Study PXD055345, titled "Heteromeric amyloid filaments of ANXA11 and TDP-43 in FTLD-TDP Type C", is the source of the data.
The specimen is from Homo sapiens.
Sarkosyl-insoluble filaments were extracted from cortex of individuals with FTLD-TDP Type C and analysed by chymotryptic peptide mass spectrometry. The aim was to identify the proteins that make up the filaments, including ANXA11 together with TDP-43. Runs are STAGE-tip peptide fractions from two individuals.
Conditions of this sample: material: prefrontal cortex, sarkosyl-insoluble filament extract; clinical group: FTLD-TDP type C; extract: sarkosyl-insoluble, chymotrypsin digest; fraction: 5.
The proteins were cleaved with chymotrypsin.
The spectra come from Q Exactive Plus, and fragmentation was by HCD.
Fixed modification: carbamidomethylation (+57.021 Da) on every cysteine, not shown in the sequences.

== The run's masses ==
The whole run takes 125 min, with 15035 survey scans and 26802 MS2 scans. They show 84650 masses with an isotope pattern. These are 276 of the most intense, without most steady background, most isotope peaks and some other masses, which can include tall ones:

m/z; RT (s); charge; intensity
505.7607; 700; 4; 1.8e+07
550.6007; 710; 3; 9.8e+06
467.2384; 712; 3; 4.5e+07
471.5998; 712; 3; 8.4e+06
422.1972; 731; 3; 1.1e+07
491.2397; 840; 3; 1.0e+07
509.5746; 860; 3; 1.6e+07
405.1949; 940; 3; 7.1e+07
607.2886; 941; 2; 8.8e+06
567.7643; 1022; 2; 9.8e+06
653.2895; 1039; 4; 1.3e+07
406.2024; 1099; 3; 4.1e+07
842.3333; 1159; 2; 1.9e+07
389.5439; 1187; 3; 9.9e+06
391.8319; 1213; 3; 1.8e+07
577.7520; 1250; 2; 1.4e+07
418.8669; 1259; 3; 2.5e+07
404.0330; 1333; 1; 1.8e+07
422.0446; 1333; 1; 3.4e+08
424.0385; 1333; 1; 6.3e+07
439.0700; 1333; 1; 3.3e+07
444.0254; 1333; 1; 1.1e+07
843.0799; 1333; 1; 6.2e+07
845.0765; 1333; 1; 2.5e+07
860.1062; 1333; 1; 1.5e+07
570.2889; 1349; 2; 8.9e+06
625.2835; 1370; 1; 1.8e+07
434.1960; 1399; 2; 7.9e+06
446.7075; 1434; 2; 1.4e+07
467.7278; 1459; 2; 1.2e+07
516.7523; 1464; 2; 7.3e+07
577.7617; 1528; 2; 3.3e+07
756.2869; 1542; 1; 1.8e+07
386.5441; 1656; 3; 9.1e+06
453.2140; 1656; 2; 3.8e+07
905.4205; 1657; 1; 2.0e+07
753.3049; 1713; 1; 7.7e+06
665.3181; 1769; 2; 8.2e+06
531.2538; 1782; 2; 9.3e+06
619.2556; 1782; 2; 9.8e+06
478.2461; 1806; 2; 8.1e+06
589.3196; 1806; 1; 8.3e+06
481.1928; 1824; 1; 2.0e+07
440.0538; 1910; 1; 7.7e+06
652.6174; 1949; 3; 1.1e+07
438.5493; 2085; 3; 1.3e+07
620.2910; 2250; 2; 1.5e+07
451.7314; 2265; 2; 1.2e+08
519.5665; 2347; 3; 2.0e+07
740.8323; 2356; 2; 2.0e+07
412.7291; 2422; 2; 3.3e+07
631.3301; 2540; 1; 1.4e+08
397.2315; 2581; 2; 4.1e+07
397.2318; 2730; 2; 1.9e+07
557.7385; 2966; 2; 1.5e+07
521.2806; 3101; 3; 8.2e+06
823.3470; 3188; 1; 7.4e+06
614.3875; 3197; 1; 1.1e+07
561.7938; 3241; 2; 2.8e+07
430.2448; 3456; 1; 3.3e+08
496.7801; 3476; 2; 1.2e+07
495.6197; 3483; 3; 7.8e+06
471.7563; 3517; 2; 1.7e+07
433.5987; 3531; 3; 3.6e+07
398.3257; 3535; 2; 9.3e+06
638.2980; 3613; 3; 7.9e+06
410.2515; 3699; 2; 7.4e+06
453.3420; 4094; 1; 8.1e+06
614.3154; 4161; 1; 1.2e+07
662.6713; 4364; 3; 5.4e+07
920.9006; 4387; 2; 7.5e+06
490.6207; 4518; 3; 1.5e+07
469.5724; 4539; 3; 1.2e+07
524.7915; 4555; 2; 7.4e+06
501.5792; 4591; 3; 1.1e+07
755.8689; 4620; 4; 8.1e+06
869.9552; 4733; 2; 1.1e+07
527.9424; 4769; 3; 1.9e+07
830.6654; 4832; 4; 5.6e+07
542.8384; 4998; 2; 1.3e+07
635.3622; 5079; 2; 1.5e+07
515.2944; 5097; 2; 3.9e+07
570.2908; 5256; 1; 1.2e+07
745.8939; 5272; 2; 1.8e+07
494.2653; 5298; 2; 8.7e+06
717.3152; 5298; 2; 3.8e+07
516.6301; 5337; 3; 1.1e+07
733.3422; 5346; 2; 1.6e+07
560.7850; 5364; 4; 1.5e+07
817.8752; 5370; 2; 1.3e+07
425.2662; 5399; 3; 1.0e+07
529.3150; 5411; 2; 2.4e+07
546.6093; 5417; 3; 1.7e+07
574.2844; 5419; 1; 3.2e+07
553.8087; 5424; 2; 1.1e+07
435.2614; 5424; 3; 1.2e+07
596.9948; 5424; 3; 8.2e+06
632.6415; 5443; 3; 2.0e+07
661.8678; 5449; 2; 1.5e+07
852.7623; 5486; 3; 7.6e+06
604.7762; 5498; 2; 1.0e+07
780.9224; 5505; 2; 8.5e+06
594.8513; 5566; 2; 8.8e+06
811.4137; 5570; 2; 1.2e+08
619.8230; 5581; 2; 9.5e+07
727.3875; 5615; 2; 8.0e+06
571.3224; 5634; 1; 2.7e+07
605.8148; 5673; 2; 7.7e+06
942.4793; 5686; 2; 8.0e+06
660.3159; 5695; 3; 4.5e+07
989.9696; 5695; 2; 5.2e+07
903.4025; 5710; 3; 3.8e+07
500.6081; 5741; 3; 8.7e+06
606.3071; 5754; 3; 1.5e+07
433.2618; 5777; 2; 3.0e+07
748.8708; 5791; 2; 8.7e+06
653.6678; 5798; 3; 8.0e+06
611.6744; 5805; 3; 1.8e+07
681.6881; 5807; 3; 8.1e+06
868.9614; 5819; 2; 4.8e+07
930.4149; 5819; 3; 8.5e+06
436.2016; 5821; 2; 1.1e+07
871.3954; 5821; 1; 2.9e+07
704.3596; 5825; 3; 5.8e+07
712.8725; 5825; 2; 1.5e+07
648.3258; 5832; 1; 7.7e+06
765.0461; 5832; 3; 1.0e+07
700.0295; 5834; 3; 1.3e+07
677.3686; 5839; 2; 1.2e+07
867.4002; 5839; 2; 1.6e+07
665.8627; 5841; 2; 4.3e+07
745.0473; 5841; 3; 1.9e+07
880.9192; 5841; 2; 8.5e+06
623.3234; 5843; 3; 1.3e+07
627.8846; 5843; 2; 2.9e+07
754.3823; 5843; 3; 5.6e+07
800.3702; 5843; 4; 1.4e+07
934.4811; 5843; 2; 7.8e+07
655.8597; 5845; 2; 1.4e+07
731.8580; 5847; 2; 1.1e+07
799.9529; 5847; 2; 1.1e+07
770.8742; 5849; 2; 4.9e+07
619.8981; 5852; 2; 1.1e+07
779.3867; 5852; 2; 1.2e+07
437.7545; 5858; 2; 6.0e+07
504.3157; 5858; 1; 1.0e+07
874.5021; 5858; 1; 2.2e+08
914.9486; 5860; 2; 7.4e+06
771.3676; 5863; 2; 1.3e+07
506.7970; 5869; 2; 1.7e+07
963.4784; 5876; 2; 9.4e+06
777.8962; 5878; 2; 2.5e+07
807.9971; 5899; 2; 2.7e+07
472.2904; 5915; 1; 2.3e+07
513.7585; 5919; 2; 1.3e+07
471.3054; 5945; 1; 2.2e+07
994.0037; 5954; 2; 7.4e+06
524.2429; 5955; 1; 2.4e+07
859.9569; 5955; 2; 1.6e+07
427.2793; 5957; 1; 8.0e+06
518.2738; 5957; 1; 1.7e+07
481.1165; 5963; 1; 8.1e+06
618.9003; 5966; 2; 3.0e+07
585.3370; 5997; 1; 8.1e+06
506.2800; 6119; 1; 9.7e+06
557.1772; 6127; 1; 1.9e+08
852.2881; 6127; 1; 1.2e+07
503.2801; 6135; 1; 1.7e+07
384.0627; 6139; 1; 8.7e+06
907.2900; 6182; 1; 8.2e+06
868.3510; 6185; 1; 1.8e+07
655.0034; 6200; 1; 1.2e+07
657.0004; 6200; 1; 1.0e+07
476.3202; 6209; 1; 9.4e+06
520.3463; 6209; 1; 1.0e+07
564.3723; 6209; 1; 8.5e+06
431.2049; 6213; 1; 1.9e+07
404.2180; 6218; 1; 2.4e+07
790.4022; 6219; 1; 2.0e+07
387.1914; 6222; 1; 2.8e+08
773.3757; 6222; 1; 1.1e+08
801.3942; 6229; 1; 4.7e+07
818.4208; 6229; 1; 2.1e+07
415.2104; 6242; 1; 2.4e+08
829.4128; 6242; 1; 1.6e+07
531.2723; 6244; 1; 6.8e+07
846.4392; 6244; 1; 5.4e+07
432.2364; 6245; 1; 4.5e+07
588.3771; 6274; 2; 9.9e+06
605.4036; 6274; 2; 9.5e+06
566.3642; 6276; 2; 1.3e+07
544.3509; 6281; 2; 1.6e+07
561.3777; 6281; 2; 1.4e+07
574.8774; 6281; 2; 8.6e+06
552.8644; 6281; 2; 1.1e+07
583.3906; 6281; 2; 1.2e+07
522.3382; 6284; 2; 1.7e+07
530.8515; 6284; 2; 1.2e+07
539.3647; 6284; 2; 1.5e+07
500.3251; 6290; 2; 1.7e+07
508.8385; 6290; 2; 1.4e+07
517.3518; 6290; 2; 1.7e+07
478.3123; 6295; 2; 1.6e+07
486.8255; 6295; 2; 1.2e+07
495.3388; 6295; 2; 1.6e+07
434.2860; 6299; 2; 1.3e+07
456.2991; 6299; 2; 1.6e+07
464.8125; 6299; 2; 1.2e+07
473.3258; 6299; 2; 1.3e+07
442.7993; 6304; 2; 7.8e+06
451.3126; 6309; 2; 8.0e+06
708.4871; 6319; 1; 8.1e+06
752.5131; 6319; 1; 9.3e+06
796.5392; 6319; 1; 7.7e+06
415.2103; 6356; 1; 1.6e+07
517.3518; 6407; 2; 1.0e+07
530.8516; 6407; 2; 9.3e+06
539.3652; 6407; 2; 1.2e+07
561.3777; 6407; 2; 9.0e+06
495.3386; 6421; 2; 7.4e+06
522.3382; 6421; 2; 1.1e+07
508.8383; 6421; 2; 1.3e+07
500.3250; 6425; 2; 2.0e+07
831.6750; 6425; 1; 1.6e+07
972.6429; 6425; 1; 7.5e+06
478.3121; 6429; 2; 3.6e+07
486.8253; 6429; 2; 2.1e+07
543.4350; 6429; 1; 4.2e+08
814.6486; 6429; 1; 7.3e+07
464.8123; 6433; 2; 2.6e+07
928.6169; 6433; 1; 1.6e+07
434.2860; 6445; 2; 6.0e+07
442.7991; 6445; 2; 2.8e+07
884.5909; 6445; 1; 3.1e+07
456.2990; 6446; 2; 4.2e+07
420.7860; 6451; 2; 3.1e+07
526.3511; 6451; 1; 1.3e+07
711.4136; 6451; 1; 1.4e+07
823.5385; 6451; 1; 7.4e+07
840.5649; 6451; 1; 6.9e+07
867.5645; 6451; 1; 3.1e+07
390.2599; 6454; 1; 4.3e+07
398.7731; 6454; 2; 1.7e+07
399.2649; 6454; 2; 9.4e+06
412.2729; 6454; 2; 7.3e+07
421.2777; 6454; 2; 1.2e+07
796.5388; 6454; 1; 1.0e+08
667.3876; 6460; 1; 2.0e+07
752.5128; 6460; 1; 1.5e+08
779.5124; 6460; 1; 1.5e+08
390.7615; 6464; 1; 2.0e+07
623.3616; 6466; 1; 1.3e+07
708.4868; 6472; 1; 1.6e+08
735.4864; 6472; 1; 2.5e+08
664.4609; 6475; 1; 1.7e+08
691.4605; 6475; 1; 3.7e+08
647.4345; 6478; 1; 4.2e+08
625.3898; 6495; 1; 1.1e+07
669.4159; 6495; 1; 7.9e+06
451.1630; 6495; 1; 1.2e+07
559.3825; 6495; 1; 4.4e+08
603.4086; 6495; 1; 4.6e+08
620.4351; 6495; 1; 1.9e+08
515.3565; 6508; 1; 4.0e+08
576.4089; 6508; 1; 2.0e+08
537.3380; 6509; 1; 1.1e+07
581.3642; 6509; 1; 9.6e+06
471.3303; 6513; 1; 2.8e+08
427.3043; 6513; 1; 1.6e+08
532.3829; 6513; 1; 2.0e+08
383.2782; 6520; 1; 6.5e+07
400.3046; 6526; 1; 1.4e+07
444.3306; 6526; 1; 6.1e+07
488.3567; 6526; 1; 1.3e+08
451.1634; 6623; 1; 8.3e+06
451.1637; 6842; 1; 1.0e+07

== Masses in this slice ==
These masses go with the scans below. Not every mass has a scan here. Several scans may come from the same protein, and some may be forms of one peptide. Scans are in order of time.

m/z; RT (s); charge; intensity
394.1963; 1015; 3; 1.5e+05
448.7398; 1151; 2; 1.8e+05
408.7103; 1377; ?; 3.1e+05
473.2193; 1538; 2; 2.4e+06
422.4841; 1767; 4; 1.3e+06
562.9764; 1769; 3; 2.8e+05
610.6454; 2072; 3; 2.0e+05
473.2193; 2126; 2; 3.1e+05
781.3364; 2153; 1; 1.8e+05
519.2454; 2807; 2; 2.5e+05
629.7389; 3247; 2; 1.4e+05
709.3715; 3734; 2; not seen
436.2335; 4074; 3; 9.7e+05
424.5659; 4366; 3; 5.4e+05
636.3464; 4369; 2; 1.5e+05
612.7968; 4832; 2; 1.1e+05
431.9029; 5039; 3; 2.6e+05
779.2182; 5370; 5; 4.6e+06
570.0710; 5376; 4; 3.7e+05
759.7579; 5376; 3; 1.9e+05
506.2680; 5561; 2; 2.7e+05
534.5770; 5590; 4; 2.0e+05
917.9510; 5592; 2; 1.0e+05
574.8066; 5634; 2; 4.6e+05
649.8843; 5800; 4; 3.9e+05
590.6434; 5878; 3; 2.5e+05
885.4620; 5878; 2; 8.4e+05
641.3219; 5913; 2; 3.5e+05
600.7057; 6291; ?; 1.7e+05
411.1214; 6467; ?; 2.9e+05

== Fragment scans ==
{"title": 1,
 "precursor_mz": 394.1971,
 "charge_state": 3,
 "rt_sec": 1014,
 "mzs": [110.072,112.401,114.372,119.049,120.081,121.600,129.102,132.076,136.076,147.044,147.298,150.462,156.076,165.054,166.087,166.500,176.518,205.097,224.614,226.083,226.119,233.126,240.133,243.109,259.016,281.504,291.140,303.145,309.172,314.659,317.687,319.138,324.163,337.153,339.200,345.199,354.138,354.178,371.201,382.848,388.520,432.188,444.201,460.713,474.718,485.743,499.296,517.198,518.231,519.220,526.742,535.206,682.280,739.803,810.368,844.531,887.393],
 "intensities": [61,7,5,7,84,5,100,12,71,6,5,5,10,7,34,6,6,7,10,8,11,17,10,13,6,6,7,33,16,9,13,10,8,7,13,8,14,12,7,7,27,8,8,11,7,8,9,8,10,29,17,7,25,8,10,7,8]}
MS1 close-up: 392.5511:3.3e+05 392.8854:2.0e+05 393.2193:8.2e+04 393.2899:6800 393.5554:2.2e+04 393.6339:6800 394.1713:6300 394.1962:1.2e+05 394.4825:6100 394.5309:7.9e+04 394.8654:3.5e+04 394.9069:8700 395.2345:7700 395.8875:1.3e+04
Peaks accounted for: y1 +F at 166.087, y2 +H at 303.145, y3 +E at 432.188, y4 +S at 519.220, y5 +Y at 682.280, y6 +K at 810.368, y8^2 +NQ at 526.742, b3 +KNQ at 371.201, b4 +K at 499.296, y7-18^2 at 460.713, y8-17^2 at 518.231, b2-17 at 226.119, b3-17 at 354.178, parent-17^3 at 388.520, int. NQ at 243.109, int. SEH at 354.138, immonium H at 110.072, immonium F at 120.081, immonium Y at 136.076
Sequence: KNQKYSEHF 99%
From: Myelin-associated oligodendrocyte basic protein (MOBP, Q13875)

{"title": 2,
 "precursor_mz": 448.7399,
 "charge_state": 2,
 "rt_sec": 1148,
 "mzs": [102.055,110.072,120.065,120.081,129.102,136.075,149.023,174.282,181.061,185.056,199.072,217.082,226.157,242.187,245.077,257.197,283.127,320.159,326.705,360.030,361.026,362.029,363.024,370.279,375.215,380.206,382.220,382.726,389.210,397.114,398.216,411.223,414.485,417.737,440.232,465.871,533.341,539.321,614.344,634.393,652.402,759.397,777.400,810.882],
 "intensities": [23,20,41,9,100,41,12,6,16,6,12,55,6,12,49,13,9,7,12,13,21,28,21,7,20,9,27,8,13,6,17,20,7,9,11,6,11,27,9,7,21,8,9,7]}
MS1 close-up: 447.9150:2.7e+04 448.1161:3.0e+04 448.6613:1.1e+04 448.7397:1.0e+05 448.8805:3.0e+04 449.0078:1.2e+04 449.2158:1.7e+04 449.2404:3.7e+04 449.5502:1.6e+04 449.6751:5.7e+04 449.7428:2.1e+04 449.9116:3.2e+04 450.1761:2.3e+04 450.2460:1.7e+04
Peaks accounted for: y1 +T at 120.065, y2 +Y at 283.127, y3 +K at 411.223, y4 +K at 539.321, y5 +I at 652.402, y5^2 at 326.705, b2 +DE at 245.077, b5 +IKK at 614.344, b6^2 +Y at 389.210, y1-18 at 102.055, y5-18 at 634.393, y6-18^2 at 382.220, b6-18 at 759.397, b6-18^2 at 380.206, a2 at 217.082, int. IK at 242.187, int. KK at 257.197, int. IKK at 370.279, int. IKKY at 533.341, immonium Y at 136.075
Sequence: DEIKKYT 99%
From: ADP/ATP translocase 2 (SLC25A5, P05141) (or a close relative)

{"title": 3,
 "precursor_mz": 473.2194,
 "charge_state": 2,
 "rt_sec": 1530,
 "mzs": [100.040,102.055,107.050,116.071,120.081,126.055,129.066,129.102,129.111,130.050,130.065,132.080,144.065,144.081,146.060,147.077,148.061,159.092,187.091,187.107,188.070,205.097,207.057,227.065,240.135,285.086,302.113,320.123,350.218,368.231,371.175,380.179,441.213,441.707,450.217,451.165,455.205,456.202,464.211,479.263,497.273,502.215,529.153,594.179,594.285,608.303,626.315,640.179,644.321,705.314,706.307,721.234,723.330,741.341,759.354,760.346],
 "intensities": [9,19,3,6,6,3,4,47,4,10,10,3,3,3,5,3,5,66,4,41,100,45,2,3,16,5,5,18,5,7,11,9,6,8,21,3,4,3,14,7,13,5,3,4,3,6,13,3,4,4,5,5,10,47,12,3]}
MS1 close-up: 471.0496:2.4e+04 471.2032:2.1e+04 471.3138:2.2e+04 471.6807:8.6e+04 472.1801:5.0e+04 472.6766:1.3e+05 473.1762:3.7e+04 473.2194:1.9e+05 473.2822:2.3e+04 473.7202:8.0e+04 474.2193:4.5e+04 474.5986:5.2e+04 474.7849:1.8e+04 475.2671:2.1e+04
Peaks accounted for: y1 +W at 205.097, y2 +D at 320.123, y5 +KEE at 706.307, b2 +(pyro)-QK at 240.135, b3 +K at 368.231, b4 +E at 497.273, b5 +E at 626.315, b6 +D at 741.341, b6^2 at 371.175, y2-18 at 302.113, b3-18 at 350.218, b4-18 at 479.263, b5-18 at 608.303, b6-18 at 723.330, parent-18^2 at 464.211, int. KEED at 502.215, immonium E at 102.055, immonium W at 159.092
Sequence: (pyro)-QKKEEDW 99%
From: Myelin-associated oligodendrocyte basic protein (MOBP, Q13875)

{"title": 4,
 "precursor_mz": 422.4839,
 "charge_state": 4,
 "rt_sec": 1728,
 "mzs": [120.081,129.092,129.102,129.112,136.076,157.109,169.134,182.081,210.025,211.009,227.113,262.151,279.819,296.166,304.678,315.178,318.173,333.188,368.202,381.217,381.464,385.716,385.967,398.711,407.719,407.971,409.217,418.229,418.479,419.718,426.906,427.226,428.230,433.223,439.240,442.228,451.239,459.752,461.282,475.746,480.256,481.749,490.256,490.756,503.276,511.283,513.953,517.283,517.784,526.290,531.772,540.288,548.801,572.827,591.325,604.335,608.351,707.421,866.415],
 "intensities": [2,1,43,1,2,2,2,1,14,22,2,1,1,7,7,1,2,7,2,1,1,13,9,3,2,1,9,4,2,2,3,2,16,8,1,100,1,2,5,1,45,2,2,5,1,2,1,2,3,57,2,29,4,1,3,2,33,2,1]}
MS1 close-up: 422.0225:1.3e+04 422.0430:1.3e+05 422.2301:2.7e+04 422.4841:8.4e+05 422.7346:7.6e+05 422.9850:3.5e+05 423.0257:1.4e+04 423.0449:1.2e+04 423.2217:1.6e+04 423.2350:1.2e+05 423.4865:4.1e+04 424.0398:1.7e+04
Peaks accounted for: y3 +SRF at 409.217, y4 +A at 480.256, y5 +K at 608.351, y5^2 at 304.678, y6 +V at 707.421, y10^2 at 503.276, b4 at 368.202, b5 +A at 439.240, b9^2 at 398.711, b10^2 +S at 442.228, b11^2 +P at 490.756, b12^2 +V at 540.288, b13^2 +K at 604.335, b14^3 +A at 426.906, y5-17 at 591.325, y5-17^2 at 296.166, b10-17 at 866.415, b10-18^2 at 433.223, b11-18^2 at 481.749, b12-17^2 at 531.772, a1 at 129.112, parent-17^4 at 418.229, int. ASR at 315.178, immonium F at 120.081, parent-17^4 isotope at 418.479
Sequence: RGPGASRGGSPVKASRF 99%
From: Myelin-associated oligodendrocyte basic protein (MOBP, Q13875)

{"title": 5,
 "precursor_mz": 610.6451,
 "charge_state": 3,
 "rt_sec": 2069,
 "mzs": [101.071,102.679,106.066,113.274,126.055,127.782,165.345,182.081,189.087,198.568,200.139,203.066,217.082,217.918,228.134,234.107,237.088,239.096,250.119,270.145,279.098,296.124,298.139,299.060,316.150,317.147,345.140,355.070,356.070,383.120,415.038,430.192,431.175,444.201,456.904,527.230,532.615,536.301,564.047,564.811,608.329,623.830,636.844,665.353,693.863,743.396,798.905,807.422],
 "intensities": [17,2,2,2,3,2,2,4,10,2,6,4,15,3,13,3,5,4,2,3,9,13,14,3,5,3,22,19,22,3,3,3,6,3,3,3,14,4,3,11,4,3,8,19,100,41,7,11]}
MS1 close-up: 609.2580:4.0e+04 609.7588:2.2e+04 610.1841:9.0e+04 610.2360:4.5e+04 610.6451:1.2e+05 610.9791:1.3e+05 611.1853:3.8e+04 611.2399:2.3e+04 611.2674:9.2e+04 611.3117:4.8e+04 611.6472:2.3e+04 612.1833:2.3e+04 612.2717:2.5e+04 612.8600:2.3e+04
Peaks accounted for: y12^2 at 536.301, y13^2 +G at 564.811, y14^2 +S at 608.329, y15^2 +G at 636.844, y16^2 +G at 665.353, y17^2 +G at 693.863, y18^2 +V at 743.396, y19^2 +Q at 807.422, b2 +SE at 217.082, b3 +Q at 345.140, b4 +V at 444.201, y19-17^2 at 798.905, a2 at 189.087, a3 at 317.147, int. QV-28 at 200.139, int. QV at 228.134, immonium Q at 101.071
Sequence: SEQVGGGSGGAGRGGAASRVL 90%
From: Synapsin-1 (SYN1, P17600)

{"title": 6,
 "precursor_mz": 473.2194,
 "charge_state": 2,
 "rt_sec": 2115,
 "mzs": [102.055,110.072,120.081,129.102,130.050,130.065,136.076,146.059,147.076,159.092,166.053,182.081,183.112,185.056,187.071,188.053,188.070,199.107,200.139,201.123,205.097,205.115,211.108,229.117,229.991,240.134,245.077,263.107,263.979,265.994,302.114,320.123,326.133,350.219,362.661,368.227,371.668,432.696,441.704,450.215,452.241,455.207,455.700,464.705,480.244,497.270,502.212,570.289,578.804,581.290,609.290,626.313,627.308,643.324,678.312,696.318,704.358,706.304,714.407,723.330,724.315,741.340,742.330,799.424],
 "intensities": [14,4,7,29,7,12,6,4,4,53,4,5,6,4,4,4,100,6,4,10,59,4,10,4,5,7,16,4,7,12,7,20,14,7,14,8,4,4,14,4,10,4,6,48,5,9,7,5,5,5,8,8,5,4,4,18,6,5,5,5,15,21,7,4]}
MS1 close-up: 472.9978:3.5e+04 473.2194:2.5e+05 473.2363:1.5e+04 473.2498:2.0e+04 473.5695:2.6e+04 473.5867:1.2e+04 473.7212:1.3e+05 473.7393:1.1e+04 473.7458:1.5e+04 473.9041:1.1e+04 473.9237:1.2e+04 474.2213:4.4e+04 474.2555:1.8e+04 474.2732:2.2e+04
Same precursor as scan 3, but 10 min later. The peaks in common include scan 3's b2, b3, b4, b5, b6, y1, y2 and y5.
Peaks accounted for: y1 +W at 205.097, y2 +D at 320.123, y5 +KEE at 706.304, b2 +(pyro)-QK at 240.134, b3 +K at 368.227, b4 +E at 497.270, b5 +E at 626.313, b6 +D at 741.340, y2-18 at 302.114, b3-18 at 350.219, b4-17 at 480.244, b5-17 at 609.290, b6-18 at 723.330, b6-17 at 724.315, b6-17^2 at 362.661, parent-17^2 at 464.705, int. ED at 245.077, int. KEED at 502.212, immonium E at 102.055, immonium W at 159.092
Sequence: (pyro)-QKKEEDW 99%
From: Myelin-associated oligodendrocyte basic protein (MOBP, Q13875)

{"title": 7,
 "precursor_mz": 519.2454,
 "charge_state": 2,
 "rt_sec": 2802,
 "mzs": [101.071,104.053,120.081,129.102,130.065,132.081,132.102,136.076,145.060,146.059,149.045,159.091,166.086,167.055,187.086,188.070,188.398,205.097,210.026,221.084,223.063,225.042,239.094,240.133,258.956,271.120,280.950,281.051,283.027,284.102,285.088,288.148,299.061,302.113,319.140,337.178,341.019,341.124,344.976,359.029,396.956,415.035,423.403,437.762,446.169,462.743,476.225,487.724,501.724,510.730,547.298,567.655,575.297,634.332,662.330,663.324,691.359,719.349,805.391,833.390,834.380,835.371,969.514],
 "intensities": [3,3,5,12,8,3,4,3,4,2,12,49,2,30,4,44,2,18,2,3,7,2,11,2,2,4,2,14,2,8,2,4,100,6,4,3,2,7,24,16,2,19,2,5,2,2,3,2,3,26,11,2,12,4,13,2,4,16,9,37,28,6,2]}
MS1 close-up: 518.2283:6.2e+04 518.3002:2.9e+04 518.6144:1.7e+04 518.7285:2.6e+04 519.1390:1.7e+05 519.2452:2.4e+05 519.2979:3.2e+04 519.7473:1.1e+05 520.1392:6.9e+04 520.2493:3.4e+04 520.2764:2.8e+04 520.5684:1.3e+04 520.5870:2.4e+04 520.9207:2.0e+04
Peaks accounted for: y1 +W at 205.097, y2 +N at 319.140, b2 +MR at 288.148, b4 +TS at 476.225, b5 +V at 575.297, b6 +S at 662.330, b7 +G at 719.349, b8 +N at 833.390, y1-18 at 187.086, y2-17 at 302.113, y4-17 at 446.169, b2-17 at 271.120, a5 at 547.298, a6 at 634.332, a7 at 691.359, parent-17^2 at 510.730, immonium M at 104.053, immonium W at 159.091
Sequence: MRTSVSGNW 99%
From: Synapsin-1 (SYN1, P17600)

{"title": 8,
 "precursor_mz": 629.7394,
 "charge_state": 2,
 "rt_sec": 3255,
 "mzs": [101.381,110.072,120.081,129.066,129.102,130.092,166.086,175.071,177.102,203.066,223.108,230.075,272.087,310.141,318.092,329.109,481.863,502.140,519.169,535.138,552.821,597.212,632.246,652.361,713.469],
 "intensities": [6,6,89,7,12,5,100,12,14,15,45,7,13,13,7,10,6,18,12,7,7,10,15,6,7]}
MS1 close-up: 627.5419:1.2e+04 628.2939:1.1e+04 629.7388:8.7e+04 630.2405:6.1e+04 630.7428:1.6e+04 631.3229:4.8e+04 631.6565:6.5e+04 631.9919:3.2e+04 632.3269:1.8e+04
Peaks accounted for: y1 +F at 166.086, y2 +G at 223.108, y3 +S at 310.141, b2 +SS at 175.071, b5 +DDN at 519.169, b6 +L at 632.246, b3-18 at 272.087, b5-17 at 502.140, int. SD at 203.066, int. DN at 230.075, int. SDD at 318.092, immonium F at 120.081
Sequence: SSDDNLDSDSGF 99%
From: Disks large-associated protein 3 (DLGAP3, O95886)

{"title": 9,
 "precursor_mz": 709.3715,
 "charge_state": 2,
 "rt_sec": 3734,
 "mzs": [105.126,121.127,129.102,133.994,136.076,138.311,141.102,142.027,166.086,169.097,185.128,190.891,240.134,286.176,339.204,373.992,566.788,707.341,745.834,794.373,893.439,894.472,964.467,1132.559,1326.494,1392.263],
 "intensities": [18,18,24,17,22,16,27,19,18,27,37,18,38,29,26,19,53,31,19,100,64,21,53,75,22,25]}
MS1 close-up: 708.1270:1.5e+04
Peaks accounted for: y1 +F at 166.086, y7 at 707.341, y8 +S at 794.373, y9 +V at 893.439, y10 +A at 964.467, y12 +PA at 1132.559, y12^2 at 566.788, b2 +LA at 185.128, b3 +T at 286.176, int. PA-28 at 141.102, int. PA at 169.097, int. PAA at 240.134
Sequence: LATPAAVSGRPGSSF 99%
From: Disks large-associated protein 3 (DLGAP3, O95886)

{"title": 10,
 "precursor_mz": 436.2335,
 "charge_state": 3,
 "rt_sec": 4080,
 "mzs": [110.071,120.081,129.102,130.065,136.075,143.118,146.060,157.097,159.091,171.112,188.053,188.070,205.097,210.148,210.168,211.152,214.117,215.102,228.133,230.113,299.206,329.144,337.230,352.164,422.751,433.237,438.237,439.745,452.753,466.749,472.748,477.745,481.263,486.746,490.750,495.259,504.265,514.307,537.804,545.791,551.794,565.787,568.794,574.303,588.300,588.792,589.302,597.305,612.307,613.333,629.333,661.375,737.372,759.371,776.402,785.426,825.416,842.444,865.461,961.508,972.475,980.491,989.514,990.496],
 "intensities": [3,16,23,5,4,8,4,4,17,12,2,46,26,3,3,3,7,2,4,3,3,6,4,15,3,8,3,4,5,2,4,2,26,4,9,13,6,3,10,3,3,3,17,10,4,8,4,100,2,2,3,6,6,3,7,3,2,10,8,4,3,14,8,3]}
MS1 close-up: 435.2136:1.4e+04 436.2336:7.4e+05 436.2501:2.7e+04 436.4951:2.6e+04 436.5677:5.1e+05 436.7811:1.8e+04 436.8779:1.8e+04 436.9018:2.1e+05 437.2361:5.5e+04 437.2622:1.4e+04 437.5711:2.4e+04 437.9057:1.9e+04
Peaks accounted for: y1 +W at 205.097, y2 +F at 352.164, y5 +RTQ at 737.372, y6 +K at 865.461, y6^2 at 433.237, y7 +D at 980.491, y7^2 at 490.750, y9^2 +GV at 568.794, y10^2 +G at 597.305, b2 +LG at 171.112, b3 +G at 228.133, y10-18^2 at 588.300, y10-17^2 at 588.792, a2 at 143.118, int. GV-28 at 129.102, int. GV at 157.097, int. GGV at 214.117, int. VD at 215.102, int. TQ at 230.113, int. GGVD at 329.144, int. KRTQ at 514.307, immonium F at 120.081, immonium W at 159.091
Sequence: LGGVDKRTQFW 99%
From: ADP/ATP translocase 2 (SLC25A5, P05141)

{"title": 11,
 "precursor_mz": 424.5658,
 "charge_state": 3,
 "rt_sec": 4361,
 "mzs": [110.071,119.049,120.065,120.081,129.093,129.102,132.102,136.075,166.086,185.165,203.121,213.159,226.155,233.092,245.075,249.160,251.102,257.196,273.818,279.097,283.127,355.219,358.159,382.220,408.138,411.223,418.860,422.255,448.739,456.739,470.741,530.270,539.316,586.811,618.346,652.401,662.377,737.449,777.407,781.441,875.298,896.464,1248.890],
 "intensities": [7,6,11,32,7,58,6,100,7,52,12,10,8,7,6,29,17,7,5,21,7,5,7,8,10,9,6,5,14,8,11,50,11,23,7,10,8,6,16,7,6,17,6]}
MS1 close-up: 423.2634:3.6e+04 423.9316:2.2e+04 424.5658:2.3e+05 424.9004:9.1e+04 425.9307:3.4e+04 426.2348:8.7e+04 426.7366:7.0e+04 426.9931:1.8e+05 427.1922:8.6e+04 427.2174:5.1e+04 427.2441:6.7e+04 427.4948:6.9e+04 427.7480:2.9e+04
Against scan 2, this peptide measures about 375.21 Da heavier. Recurring here: that scan's y1, y2, y3, y4 and y5.
Peaks accounted for: y1 +T at 120.065, y2 +Y at 283.127, y3 +K at 411.223, y4 +K at 539.316, y5 +I at 652.401, y6 +E at 781.441, y7 +D at 896.464, y7^2 at 448.739, y8^2 +Y at 530.270, y9^2 +L at 586.811, b2 +VL at 213.159, y6-18^2 at 382.220, a2 at 185.165, int. DE at 245.075, int. YD-28 at 251.102, int. KK at 257.196, int. YD at 279.097, int. DEI at 358.159, int. YDE at 408.138, immonium Y at 136.075
Sequence: VLYDEIKKYT 99%
From: ADP/ATP translocase 2 (SLC25A5, P05141)

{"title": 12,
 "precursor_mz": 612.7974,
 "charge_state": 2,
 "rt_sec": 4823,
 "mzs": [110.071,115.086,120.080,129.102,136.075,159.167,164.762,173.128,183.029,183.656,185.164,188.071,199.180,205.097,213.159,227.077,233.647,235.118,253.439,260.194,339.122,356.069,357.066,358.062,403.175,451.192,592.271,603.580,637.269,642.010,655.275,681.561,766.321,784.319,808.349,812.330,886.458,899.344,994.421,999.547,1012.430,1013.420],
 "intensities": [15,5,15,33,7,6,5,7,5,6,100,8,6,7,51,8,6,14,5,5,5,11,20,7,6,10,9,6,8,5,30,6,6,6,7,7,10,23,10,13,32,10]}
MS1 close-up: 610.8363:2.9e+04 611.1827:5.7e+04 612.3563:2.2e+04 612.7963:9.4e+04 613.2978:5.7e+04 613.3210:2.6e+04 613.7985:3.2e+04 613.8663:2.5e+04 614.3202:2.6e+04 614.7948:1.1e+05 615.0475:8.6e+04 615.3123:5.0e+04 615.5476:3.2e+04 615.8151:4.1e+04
Peaks accounted for: y1 +W at 205.097, y5 at 655.275, y6 +E at 784.319, y7 +D at 899.344, y8 +I at 1012.430, b2 +LV at 213.159, y5-18 at 637.269, y6-18 at 766.321, y8-18 at 994.421, a2 at 185.164, int. PH at 235.118, int. PHTD at 451.192, immonium H at 110.071
Sequence: LVIDEPHTDW 99%
From: Synapsin-1 (SYN1, P17600)

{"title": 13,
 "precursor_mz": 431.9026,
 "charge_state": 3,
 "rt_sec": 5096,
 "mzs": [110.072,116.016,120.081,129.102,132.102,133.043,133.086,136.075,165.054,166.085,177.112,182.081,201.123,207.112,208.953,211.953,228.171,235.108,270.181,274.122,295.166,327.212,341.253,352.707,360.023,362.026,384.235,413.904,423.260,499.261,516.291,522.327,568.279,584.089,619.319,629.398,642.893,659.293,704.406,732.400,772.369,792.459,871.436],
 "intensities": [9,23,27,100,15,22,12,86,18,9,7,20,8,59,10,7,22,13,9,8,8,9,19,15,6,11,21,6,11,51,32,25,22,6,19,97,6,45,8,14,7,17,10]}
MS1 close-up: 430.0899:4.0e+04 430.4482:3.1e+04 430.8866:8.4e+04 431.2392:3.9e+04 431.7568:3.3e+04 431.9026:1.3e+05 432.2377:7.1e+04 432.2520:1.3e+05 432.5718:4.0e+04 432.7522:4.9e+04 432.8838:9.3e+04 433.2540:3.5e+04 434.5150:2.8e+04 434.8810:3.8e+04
Peaks accounted for: y1 +Y at 182.081, y2 +I at 295.166, y3 +K at 423.260, y4 +V at 522.327, b3 +RGL at 327.212, b4 +G at 384.235, b5 +D at 499.261, b6 +C at 659.293, b7 +L at 772.369, b8 +V at 871.436, int. LVK at 341.253, immonium C(cam) at 133.043, immonium Y at 136.075
Sequence: RGLGDCLVKIY 99%
From: ADP/ATP translocase 2 (SLC25A5, P05141)

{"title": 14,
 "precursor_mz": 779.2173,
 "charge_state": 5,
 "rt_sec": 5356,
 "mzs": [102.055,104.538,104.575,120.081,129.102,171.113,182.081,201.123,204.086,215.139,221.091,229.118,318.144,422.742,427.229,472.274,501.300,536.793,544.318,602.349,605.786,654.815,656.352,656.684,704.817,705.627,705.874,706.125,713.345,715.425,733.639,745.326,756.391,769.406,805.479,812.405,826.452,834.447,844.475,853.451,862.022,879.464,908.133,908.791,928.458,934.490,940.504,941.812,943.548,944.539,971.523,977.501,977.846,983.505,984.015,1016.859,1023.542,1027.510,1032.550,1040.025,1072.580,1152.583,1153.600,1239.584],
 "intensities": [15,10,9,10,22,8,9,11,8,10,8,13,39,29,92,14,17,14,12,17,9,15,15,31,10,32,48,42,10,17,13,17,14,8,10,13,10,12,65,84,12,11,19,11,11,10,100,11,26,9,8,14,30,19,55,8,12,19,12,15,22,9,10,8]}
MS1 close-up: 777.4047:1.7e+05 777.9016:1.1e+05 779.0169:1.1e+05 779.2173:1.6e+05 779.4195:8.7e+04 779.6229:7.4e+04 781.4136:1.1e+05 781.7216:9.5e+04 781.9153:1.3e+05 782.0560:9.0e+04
Peaks accounted for: y4 at 544.318, y6 +PD at 756.391, y7 +P at 853.451, y7^2 at 427.229, y9 +GI at 1023.542, y10 +E at 1152.583, y20^2 at 1153.600, y20^3 at 769.406, y24^3 at 908.133, y25^3 +P at 940.504, y26^3 +E at 983.505, b5 at 501.300, b6 +T at 602.349, b7 +L at 715.425, b8 +E at 844.475, b8^2 at 422.742, b9 +V at 943.548, b9^2 at 472.274, b10 +E at 1072.580, b10^2 at 536.793, b8-18 at 826.452, int. GI at 171.113, int. EV-28 at 201.123, int. TI at 215.139, int. EV at 229.118, immonium E at 102.055
Sequence: TGKTITLEVEPSDTIENVKAKIQDKEGIPPDQQRL as its M+1 isotope 60% or TGKTITLEVEPSDTIEN(deam)VKAKIQDKEGIPPDQQRL 20% or TGKTITLEVEPSDTIENVKAKIQ(deam)DKEGIPPDQQRL 5%
From: Ubiquitin-ribosomal protein eL40 fusion protein (UBA52, P62987) (or a close relative)

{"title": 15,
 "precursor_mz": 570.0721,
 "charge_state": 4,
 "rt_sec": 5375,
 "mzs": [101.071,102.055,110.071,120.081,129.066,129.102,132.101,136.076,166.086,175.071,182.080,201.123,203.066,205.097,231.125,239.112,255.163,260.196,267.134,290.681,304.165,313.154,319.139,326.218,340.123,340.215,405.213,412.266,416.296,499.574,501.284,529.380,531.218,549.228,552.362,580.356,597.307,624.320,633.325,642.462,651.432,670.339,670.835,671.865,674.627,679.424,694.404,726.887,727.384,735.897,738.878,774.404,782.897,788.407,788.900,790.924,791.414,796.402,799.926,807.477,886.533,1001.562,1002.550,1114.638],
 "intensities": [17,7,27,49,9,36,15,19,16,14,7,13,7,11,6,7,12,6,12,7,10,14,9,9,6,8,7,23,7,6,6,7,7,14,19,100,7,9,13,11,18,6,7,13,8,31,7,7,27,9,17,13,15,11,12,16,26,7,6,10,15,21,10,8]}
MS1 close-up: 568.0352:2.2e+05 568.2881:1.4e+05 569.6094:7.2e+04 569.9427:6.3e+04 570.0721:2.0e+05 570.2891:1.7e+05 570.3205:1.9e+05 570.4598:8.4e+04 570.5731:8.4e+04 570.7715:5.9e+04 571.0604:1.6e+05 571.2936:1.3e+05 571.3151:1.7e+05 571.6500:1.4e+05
Peaks accounted for: y1 +L at 132.101, y2 +K at 260.196, y3 +R at 416.296, y4 +I at 529.380, y5 +L at 642.462, y7 +ED at 886.533, y8 +D at 1001.562, y8^2 at 501.284, y9 +L at 1114.638, y11^2 +NN at 671.865, y12^2 +Q at 735.897, y13^2 +Q at 799.926, b4 at 412.266, b5^2 +P at 255.163, b6 +A at 580.356, b6^2 at 290.681, b7 +V at 679.424, b7^2 at 340.215, b8 +Q at 807.477, y12-18^2 at 726.887, y12-17^2 at 727.384, y13-18^2 at 790.924, y13-17^2 at 791.414, a6 at 552.362, a7 at 651.432, immonium Q at 101.071, immonium E at 102.055
Sequence: ARALPAVQQNNLDEDLIRKL 99%
From: Ubiquitin-like modifier-activating enzyme 1 (UBA1, P22314)

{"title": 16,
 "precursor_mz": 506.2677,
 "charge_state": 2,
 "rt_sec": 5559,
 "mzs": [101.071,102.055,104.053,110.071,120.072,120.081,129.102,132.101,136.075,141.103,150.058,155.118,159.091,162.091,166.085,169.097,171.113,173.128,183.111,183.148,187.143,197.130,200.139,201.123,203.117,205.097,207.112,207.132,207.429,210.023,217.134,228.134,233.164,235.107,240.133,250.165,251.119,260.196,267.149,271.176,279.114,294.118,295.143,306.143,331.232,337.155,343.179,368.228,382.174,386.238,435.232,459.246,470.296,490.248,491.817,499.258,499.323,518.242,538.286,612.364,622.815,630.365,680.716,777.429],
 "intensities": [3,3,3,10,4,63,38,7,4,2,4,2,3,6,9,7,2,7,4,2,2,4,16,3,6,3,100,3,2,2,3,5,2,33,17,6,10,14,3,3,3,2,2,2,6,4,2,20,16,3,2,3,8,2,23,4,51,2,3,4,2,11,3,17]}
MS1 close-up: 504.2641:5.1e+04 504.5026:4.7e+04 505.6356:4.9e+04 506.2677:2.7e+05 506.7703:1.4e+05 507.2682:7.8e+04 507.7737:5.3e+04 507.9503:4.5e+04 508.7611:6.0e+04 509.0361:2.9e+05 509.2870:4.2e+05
Peaks accounted for: y1 +L at 132.101, y2 +K at 260.196, y3 +A at 331.232, y5 +PA at 499.323, y5^2 at 250.165, y6 +M at 630.365, y7 +F at 777.429, b2 +SF at 235.107, b3 +F at 382.174, a2 at 207.112, int. PA-28 at 141.103, int. PA at 169.097, int. AK at 200.139, int. PAA at 240.133, int. FM-28 at 251.119, int. FF-28 at 267.149, int. AAK at 271.176, int. FM at 279.114, int. FF at 295.143, int. PAAK at 368.228, immonium M at 104.053, immonium F at 120.081
Sequence: SFFMPAAKL 99%
From: Ubiquitin-like modifier-activating enzyme 1 (UBA1, P22314)

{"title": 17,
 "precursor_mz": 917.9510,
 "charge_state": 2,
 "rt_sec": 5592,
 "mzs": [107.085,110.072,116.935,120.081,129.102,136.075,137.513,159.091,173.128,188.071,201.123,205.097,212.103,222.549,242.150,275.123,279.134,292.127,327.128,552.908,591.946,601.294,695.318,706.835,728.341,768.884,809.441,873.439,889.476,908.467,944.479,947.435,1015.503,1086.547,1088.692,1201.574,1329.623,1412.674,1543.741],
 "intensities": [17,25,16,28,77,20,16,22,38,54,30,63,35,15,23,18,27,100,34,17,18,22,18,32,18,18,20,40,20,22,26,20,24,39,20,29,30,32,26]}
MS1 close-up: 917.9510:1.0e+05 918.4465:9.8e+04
Peaks accounted for: y1 +W at 205.097, y2 +S at 292.127, b7 at 873.439, b8 +A at 944.479, b9 +A at 1015.503, b10 +A at 1086.547, b11 +D at 1201.574, b11^2 at 601.294, b13 +GA at 1329.623, b15 +TI at 1543.741, b14-18 at 1412.674, b14-18^2 at 706.835, int. IS-28 at 173.128, int. IS at 201.123, immonium Y at 136.075, immonium W at 159.091
Sequence: VRLPEYDAAADGATISW 99%
From: Kalirin (KALRN, O60229)

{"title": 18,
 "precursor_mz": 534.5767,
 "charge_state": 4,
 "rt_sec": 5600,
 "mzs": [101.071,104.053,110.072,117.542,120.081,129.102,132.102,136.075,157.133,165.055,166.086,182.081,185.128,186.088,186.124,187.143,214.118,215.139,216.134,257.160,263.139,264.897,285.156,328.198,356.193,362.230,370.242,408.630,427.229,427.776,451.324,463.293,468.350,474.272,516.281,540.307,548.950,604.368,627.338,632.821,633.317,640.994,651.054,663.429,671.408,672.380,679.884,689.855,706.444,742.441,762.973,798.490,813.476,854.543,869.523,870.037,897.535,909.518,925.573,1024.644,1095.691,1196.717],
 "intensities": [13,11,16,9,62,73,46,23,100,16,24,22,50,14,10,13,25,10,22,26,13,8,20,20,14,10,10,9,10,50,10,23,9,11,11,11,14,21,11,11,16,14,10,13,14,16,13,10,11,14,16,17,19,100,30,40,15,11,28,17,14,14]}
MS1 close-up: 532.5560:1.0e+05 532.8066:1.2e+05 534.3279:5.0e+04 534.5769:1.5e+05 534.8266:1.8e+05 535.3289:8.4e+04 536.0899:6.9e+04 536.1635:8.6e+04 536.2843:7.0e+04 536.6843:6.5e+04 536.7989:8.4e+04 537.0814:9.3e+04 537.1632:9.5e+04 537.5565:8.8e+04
Peaks accounted for: y1 +L at 132.102, y7 at 854.543, y7^2 at 427.776, y8 +A at 925.573, y8^2 at 463.293, y9 +V at 1024.644, y10 +A at 1095.691, y11 +T at 1196.717, y13^2 +SK at 706.444, y14^2 +I at 762.973, y15^2 +A at 798.490, y17^2 +AA at 869.523, y20^3 +GGV at 651.054, b2 +LA at 185.128, b7 at 540.307, y6-18^2 at 370.242, a2 at 157.133, int. AGG at 186.088, int. GGV at 214.118, int. SK at 216.134, int. AGGV at 285.156
Sequence: LAGGVAAAISKTAVAPIERVKL 99%
From: ADP/ATP translocase 2 (SLC25A5, P05141)

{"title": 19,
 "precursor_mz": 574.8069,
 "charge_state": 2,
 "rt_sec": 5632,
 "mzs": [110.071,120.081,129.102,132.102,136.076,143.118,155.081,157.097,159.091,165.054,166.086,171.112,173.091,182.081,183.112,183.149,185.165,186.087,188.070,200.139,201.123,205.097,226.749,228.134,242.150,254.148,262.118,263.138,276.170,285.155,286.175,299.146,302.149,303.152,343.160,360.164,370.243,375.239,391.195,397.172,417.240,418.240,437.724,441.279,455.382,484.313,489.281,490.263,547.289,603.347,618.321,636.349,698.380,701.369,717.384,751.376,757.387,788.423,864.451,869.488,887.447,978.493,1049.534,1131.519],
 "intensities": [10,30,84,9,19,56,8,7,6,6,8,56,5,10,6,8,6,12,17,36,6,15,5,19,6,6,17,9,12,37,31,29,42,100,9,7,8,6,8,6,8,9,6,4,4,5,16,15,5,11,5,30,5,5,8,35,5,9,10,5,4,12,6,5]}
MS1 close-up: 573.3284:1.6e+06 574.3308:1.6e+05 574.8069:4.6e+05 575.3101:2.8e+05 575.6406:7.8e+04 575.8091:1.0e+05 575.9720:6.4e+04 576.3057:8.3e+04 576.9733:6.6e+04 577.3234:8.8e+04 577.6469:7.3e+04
Peaks accounted for: y1 +W at 205.097, y2 +G at 262.118, y4 +KV at 489.281, y5 +F at 636.349, y6 +D at 751.376, y7 +L at 864.451, y8 +N at 978.493, y9 +A at 1049.534, b2 +VA at 171.112, b3 +N at 285.155, b7 at 788.423, b8-18 at 869.488, a2 at 143.118, int. NLD at 343.160, int. FKV at 375.239, int. DFK at 391.195, int. DFKV at 490.263, immonium F at 120.081, immonium W at 159.091
Sequence: VANLDFKVGW 99%
From: Myelin expression factor 2 (MYEF2, Q9P2K5)

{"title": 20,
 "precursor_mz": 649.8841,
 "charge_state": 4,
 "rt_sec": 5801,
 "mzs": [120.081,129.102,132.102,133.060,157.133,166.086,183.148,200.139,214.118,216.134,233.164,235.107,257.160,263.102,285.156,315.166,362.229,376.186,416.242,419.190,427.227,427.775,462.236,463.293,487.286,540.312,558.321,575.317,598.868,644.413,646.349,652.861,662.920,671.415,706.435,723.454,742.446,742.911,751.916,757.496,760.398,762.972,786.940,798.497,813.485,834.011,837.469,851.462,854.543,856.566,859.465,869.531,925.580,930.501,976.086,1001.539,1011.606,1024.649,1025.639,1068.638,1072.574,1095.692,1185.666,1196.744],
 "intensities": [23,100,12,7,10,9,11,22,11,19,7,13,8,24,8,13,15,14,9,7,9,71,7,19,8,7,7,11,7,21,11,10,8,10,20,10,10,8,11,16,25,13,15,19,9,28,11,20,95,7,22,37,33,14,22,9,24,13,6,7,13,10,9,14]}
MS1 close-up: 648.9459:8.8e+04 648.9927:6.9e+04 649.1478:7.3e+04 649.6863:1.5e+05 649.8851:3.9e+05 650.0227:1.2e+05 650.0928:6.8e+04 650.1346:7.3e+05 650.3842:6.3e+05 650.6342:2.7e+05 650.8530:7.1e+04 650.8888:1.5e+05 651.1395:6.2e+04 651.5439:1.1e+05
Compared with scan 18, the neutral mass is about 461.23 Da heavier. Recurring here: scan 18's y8, y8^2, y9, y10, y13^2, y14^2, y15^2 and y17^2. Shifted by that mass: that scan's b2 to 646.349 (b6 here), b7 to 1001.539 (b11 here).
Peaks accounted for: y1 +L at 132.102, y5 at 644.413, y6 +I at 757.496, y7 +P at 854.543, y7^2 at 427.775, y8 +A at 925.580, y8^2 at 463.293, y9 +V at 1024.649, y10 +A at 1095.692, y11 +T at 1196.744, y11^2 at 598.868, y12^2 +K at 662.920, y13^2 +S at 706.435, y14^2 +I at 762.972, y15^2 +A at 798.497, y16^2 +A at 834.011, y17^2 +A at 869.531, y20^2 +GGV at 976.086, y21^2 +A at 1011.606, b2 +AK at 200.139, b3 +D at 315.166, b4 +F at 462.236, b5 +L at 575.317, b6 +A at 646.349, b8 +GG at 760.398, b9 +V at 859.465, b10 +A at 930.501, b11 +A at 1001.539, b12 +A at 1072.574, b13 +I at 1185.666, b17^2 at 786.940, b16-17^2 at 742.911, int. GGV at 214.118, int. SK at 216.134, int. DF-28 at 235.107, int. DF at 263.102, int. AGGV at 285.156, int. DFL at 376.186, int. PIERVK at 723.454, immonium F at 120.081
Sequence: AKDFLAGGVAAAISKTAVAPIERVKL 99%
From: ADP/ATP translocase 2 (SLC25A5, P05141)

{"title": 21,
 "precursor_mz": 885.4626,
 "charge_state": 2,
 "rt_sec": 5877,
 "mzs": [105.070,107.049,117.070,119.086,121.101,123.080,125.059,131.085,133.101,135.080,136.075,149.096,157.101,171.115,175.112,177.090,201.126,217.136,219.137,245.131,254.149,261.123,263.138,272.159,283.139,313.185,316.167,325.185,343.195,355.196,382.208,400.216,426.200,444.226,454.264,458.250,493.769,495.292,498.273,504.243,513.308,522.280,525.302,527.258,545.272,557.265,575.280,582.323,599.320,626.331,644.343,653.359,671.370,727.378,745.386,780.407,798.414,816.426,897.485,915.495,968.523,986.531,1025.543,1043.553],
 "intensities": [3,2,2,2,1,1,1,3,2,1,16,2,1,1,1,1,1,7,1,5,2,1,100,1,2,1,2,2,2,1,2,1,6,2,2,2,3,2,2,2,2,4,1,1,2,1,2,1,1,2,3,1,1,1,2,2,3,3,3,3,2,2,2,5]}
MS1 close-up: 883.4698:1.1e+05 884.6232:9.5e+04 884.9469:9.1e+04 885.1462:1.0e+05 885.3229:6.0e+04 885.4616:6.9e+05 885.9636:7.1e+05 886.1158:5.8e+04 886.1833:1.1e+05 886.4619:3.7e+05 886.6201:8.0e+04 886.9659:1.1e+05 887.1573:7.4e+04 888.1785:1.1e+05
Peaks accounted for: y2 +PF at 263.138, y3 +Y at 426.200, b2 +MI at 245.131, b3 +A at 316.167, b4 +Q at 444.226, b5 +T at 545.272, b6 +V at 644.343, b7 +T at 745.386, b8 +A at 816.426, b9 +V at 915.495, b10 +A at 986.531, b11 +G at 1043.553, b5-18 at 527.258, b6-18 at 626.331, b8-18 at 798.414, b9-18 at 897.485, b10-18 at 968.523, a2 at 217.136, int. VTA-18 at 254.149, int. YP at 261.123, int. VTA at 272.159, int. IAQ at 313.185, int. TAVA at 343.195, int. AQTV at 400.216, immonium Y at 136.075
Sequence: MIAQTVTAVAGLTSYPF 99%
From: ADP/ATP translocase 2 (SLC25A5, P05141)

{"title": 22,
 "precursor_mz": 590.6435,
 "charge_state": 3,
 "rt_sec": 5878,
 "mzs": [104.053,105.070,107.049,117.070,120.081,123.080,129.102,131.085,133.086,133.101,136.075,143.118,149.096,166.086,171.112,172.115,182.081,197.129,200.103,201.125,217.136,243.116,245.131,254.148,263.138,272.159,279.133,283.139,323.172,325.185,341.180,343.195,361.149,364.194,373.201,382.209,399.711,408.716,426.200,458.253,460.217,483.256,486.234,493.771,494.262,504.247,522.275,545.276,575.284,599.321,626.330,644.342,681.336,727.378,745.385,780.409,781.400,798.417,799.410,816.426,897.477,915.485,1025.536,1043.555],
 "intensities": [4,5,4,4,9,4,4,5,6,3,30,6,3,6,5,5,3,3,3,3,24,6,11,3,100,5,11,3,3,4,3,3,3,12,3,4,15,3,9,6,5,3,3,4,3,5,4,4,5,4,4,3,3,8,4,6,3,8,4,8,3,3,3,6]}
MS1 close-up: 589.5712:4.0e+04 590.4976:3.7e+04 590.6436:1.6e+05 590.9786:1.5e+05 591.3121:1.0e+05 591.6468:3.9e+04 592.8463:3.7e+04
Same neutral mass as scan 21, at another charge and at about the same time. Shared peaks include that scan's b5, b6, b7, b8, b9, b11, y2 and y3.
Peaks accounted for: y1 +F at 166.086, y2 +P at 263.138, y3 +Y at 426.200, y10 at 1025.536, b2 +MI at 245.131, b5 +AQT at 545.276, b6 +V at 644.342, b7 +T at 745.385, b8 +A at 816.426, b9 +V at 915.485, b11 +AG at 1043.555, b6-18 at 626.330, b8-18 at 798.417, b8-17 at 799.410, b9-18 at 897.477, a2 at 217.136, int. AV-28 at 143.118, int. AV at 171.112, int. AQ at 200.103, int. VTA-18 at 254.148, int. VTA at 272.159, int. TAVA at 343.195, immonium M at 104.053, immonium F at 120.081, immonium Y at 136.075
Sequence: MIAQTVTAVAGLTSYPF 99%
From: ADP/ATP translocase 2 (SLC25A5, P05141)

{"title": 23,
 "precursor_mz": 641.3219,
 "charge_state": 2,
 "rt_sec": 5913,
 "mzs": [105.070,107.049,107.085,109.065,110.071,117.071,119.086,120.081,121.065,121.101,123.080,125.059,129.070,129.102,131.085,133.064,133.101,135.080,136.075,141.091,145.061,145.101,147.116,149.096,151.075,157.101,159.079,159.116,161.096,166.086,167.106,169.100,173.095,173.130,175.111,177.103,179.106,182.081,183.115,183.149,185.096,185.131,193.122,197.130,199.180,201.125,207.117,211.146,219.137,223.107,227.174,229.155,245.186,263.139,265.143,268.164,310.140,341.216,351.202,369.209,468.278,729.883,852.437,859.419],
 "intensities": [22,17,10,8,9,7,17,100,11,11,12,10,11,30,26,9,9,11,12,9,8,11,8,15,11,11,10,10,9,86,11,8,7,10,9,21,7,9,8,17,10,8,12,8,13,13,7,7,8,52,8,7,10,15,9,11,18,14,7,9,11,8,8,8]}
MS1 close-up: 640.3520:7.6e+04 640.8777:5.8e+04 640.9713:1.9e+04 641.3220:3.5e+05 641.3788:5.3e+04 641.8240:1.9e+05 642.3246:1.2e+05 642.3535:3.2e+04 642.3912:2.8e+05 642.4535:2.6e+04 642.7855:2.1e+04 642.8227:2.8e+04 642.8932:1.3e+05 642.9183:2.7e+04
Peaks accounted for: y1 +F at 166.086, y2 +G at 223.107, y3 +S at 310.140, b2 +TG at 159.079, b4 +PL at 369.209, b5 +V at 468.278, b8 +EDF at 859.419, b4-18 at 351.202, a4 at 341.216, int. GPL at 268.164, immonium F at 120.081
Sequence: TGPLVEDFLSGF 95%
From: Ubiquitin-like modifier-activating enzyme 1 (UBA1, P22314)

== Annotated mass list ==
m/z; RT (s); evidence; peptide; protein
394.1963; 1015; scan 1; KNQKYSEHF; MOBP
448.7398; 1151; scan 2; DEIKKYT; SLC25A5 (or a close relative)
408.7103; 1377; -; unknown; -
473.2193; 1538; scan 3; (pyro)-QKKEEDW; MOBP
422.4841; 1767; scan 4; RGPGASRGGSPVKASRF; MOBP
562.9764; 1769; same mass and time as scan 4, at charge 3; RGPGASRGGSPVKASRF; MOBP
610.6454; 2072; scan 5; SEQVGGGSGGAGRGGAASRVL; SYN1
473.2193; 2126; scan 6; (pyro)-QKKEEDW; MOBP
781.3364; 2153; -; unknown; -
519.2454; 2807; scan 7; MRTSVSGNW; SYN1
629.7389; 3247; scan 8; SSDDNLDSDSGF; DLGAP3
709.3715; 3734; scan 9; LATPAAVSGRPGSSF; DLGAP3
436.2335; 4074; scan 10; LGGVDKRTQFW; SLC25A5
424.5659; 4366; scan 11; VLYDEIKKYT; SLC25A5
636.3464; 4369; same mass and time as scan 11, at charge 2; VLYDEIKKYT; SLC25A5
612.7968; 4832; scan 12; LVIDEPHTDW; SYN1
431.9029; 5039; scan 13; RGLGDCLVKIY; SLC25A5
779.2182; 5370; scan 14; TGKTITLEVEPSDTIENVKAKIQDKEGIPPDQQRL as its M+1 isotope (modification uncertain); UBA52 (or a close relative)
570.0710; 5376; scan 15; ARALPAVQQNNLDEDLIRKL; UBA1
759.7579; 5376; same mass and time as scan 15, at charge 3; ARALPAVQQNNLDEDLIRKL; UBA1
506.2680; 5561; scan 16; SFFMPAAKL; UBA1
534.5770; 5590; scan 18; LAGGVAAAISKTAVAPIERVKL; SLC25A5
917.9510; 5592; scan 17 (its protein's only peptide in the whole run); VRLPEYDAAADGATISW; KALRN (rests on one peptide)
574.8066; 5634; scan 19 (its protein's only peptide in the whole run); VANLDFKVGW; MYEF2 (rests on one peptide)
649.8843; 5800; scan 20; AKDFLAGGVAAAISKTAVAPIERVKL; SLC25A5
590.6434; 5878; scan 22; MIAQTVTAVAGLTSYPF; SLC25A5
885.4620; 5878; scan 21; MIAQTVTAVAGLTSYPF; SLC25A5
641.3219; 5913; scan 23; TGPLVEDFLSGF; UBA1
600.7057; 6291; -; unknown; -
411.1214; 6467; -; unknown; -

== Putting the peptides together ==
- Scans 1, 3, 4 and 6: 3 peptides of Myelin-associated oligodendrocyte basic protein (MOBP, Q13875). These scans cover residues 14-22, 54-60 and 166-182 of its 183 residues.
- Scans 2, 10, 11, 13, 18, 20, 21 and 22: 7 peptides of ADP/ATP translocase 2 (SLC25A5, P05141). These scans cover residues 9-34, 100-110, 155-165, 215-231 and 289-298 of its 298 residues. 1 of the peptides could also come from a close relative.
- Scans 5, 7 and 12: 3 peptides of Synapsin-1 (SYN1, P17600). These scans cover residues 96-126 and 327-335 of its 705 residues.
- Scans 8 and 9: 2 peptides of Disks large-associated protein 3 (DLGAP3, O95886). These scans cover residues 262-273 and 521-535 of its 979 residues.
- Scans 15, 16 and 23: 3 peptides of Ubiquitin-like modifier-activating enzyme 1 (UBA1, P22314). These scans cover residues 148-159, 367-386 and 999-1007 of its 1058 residues.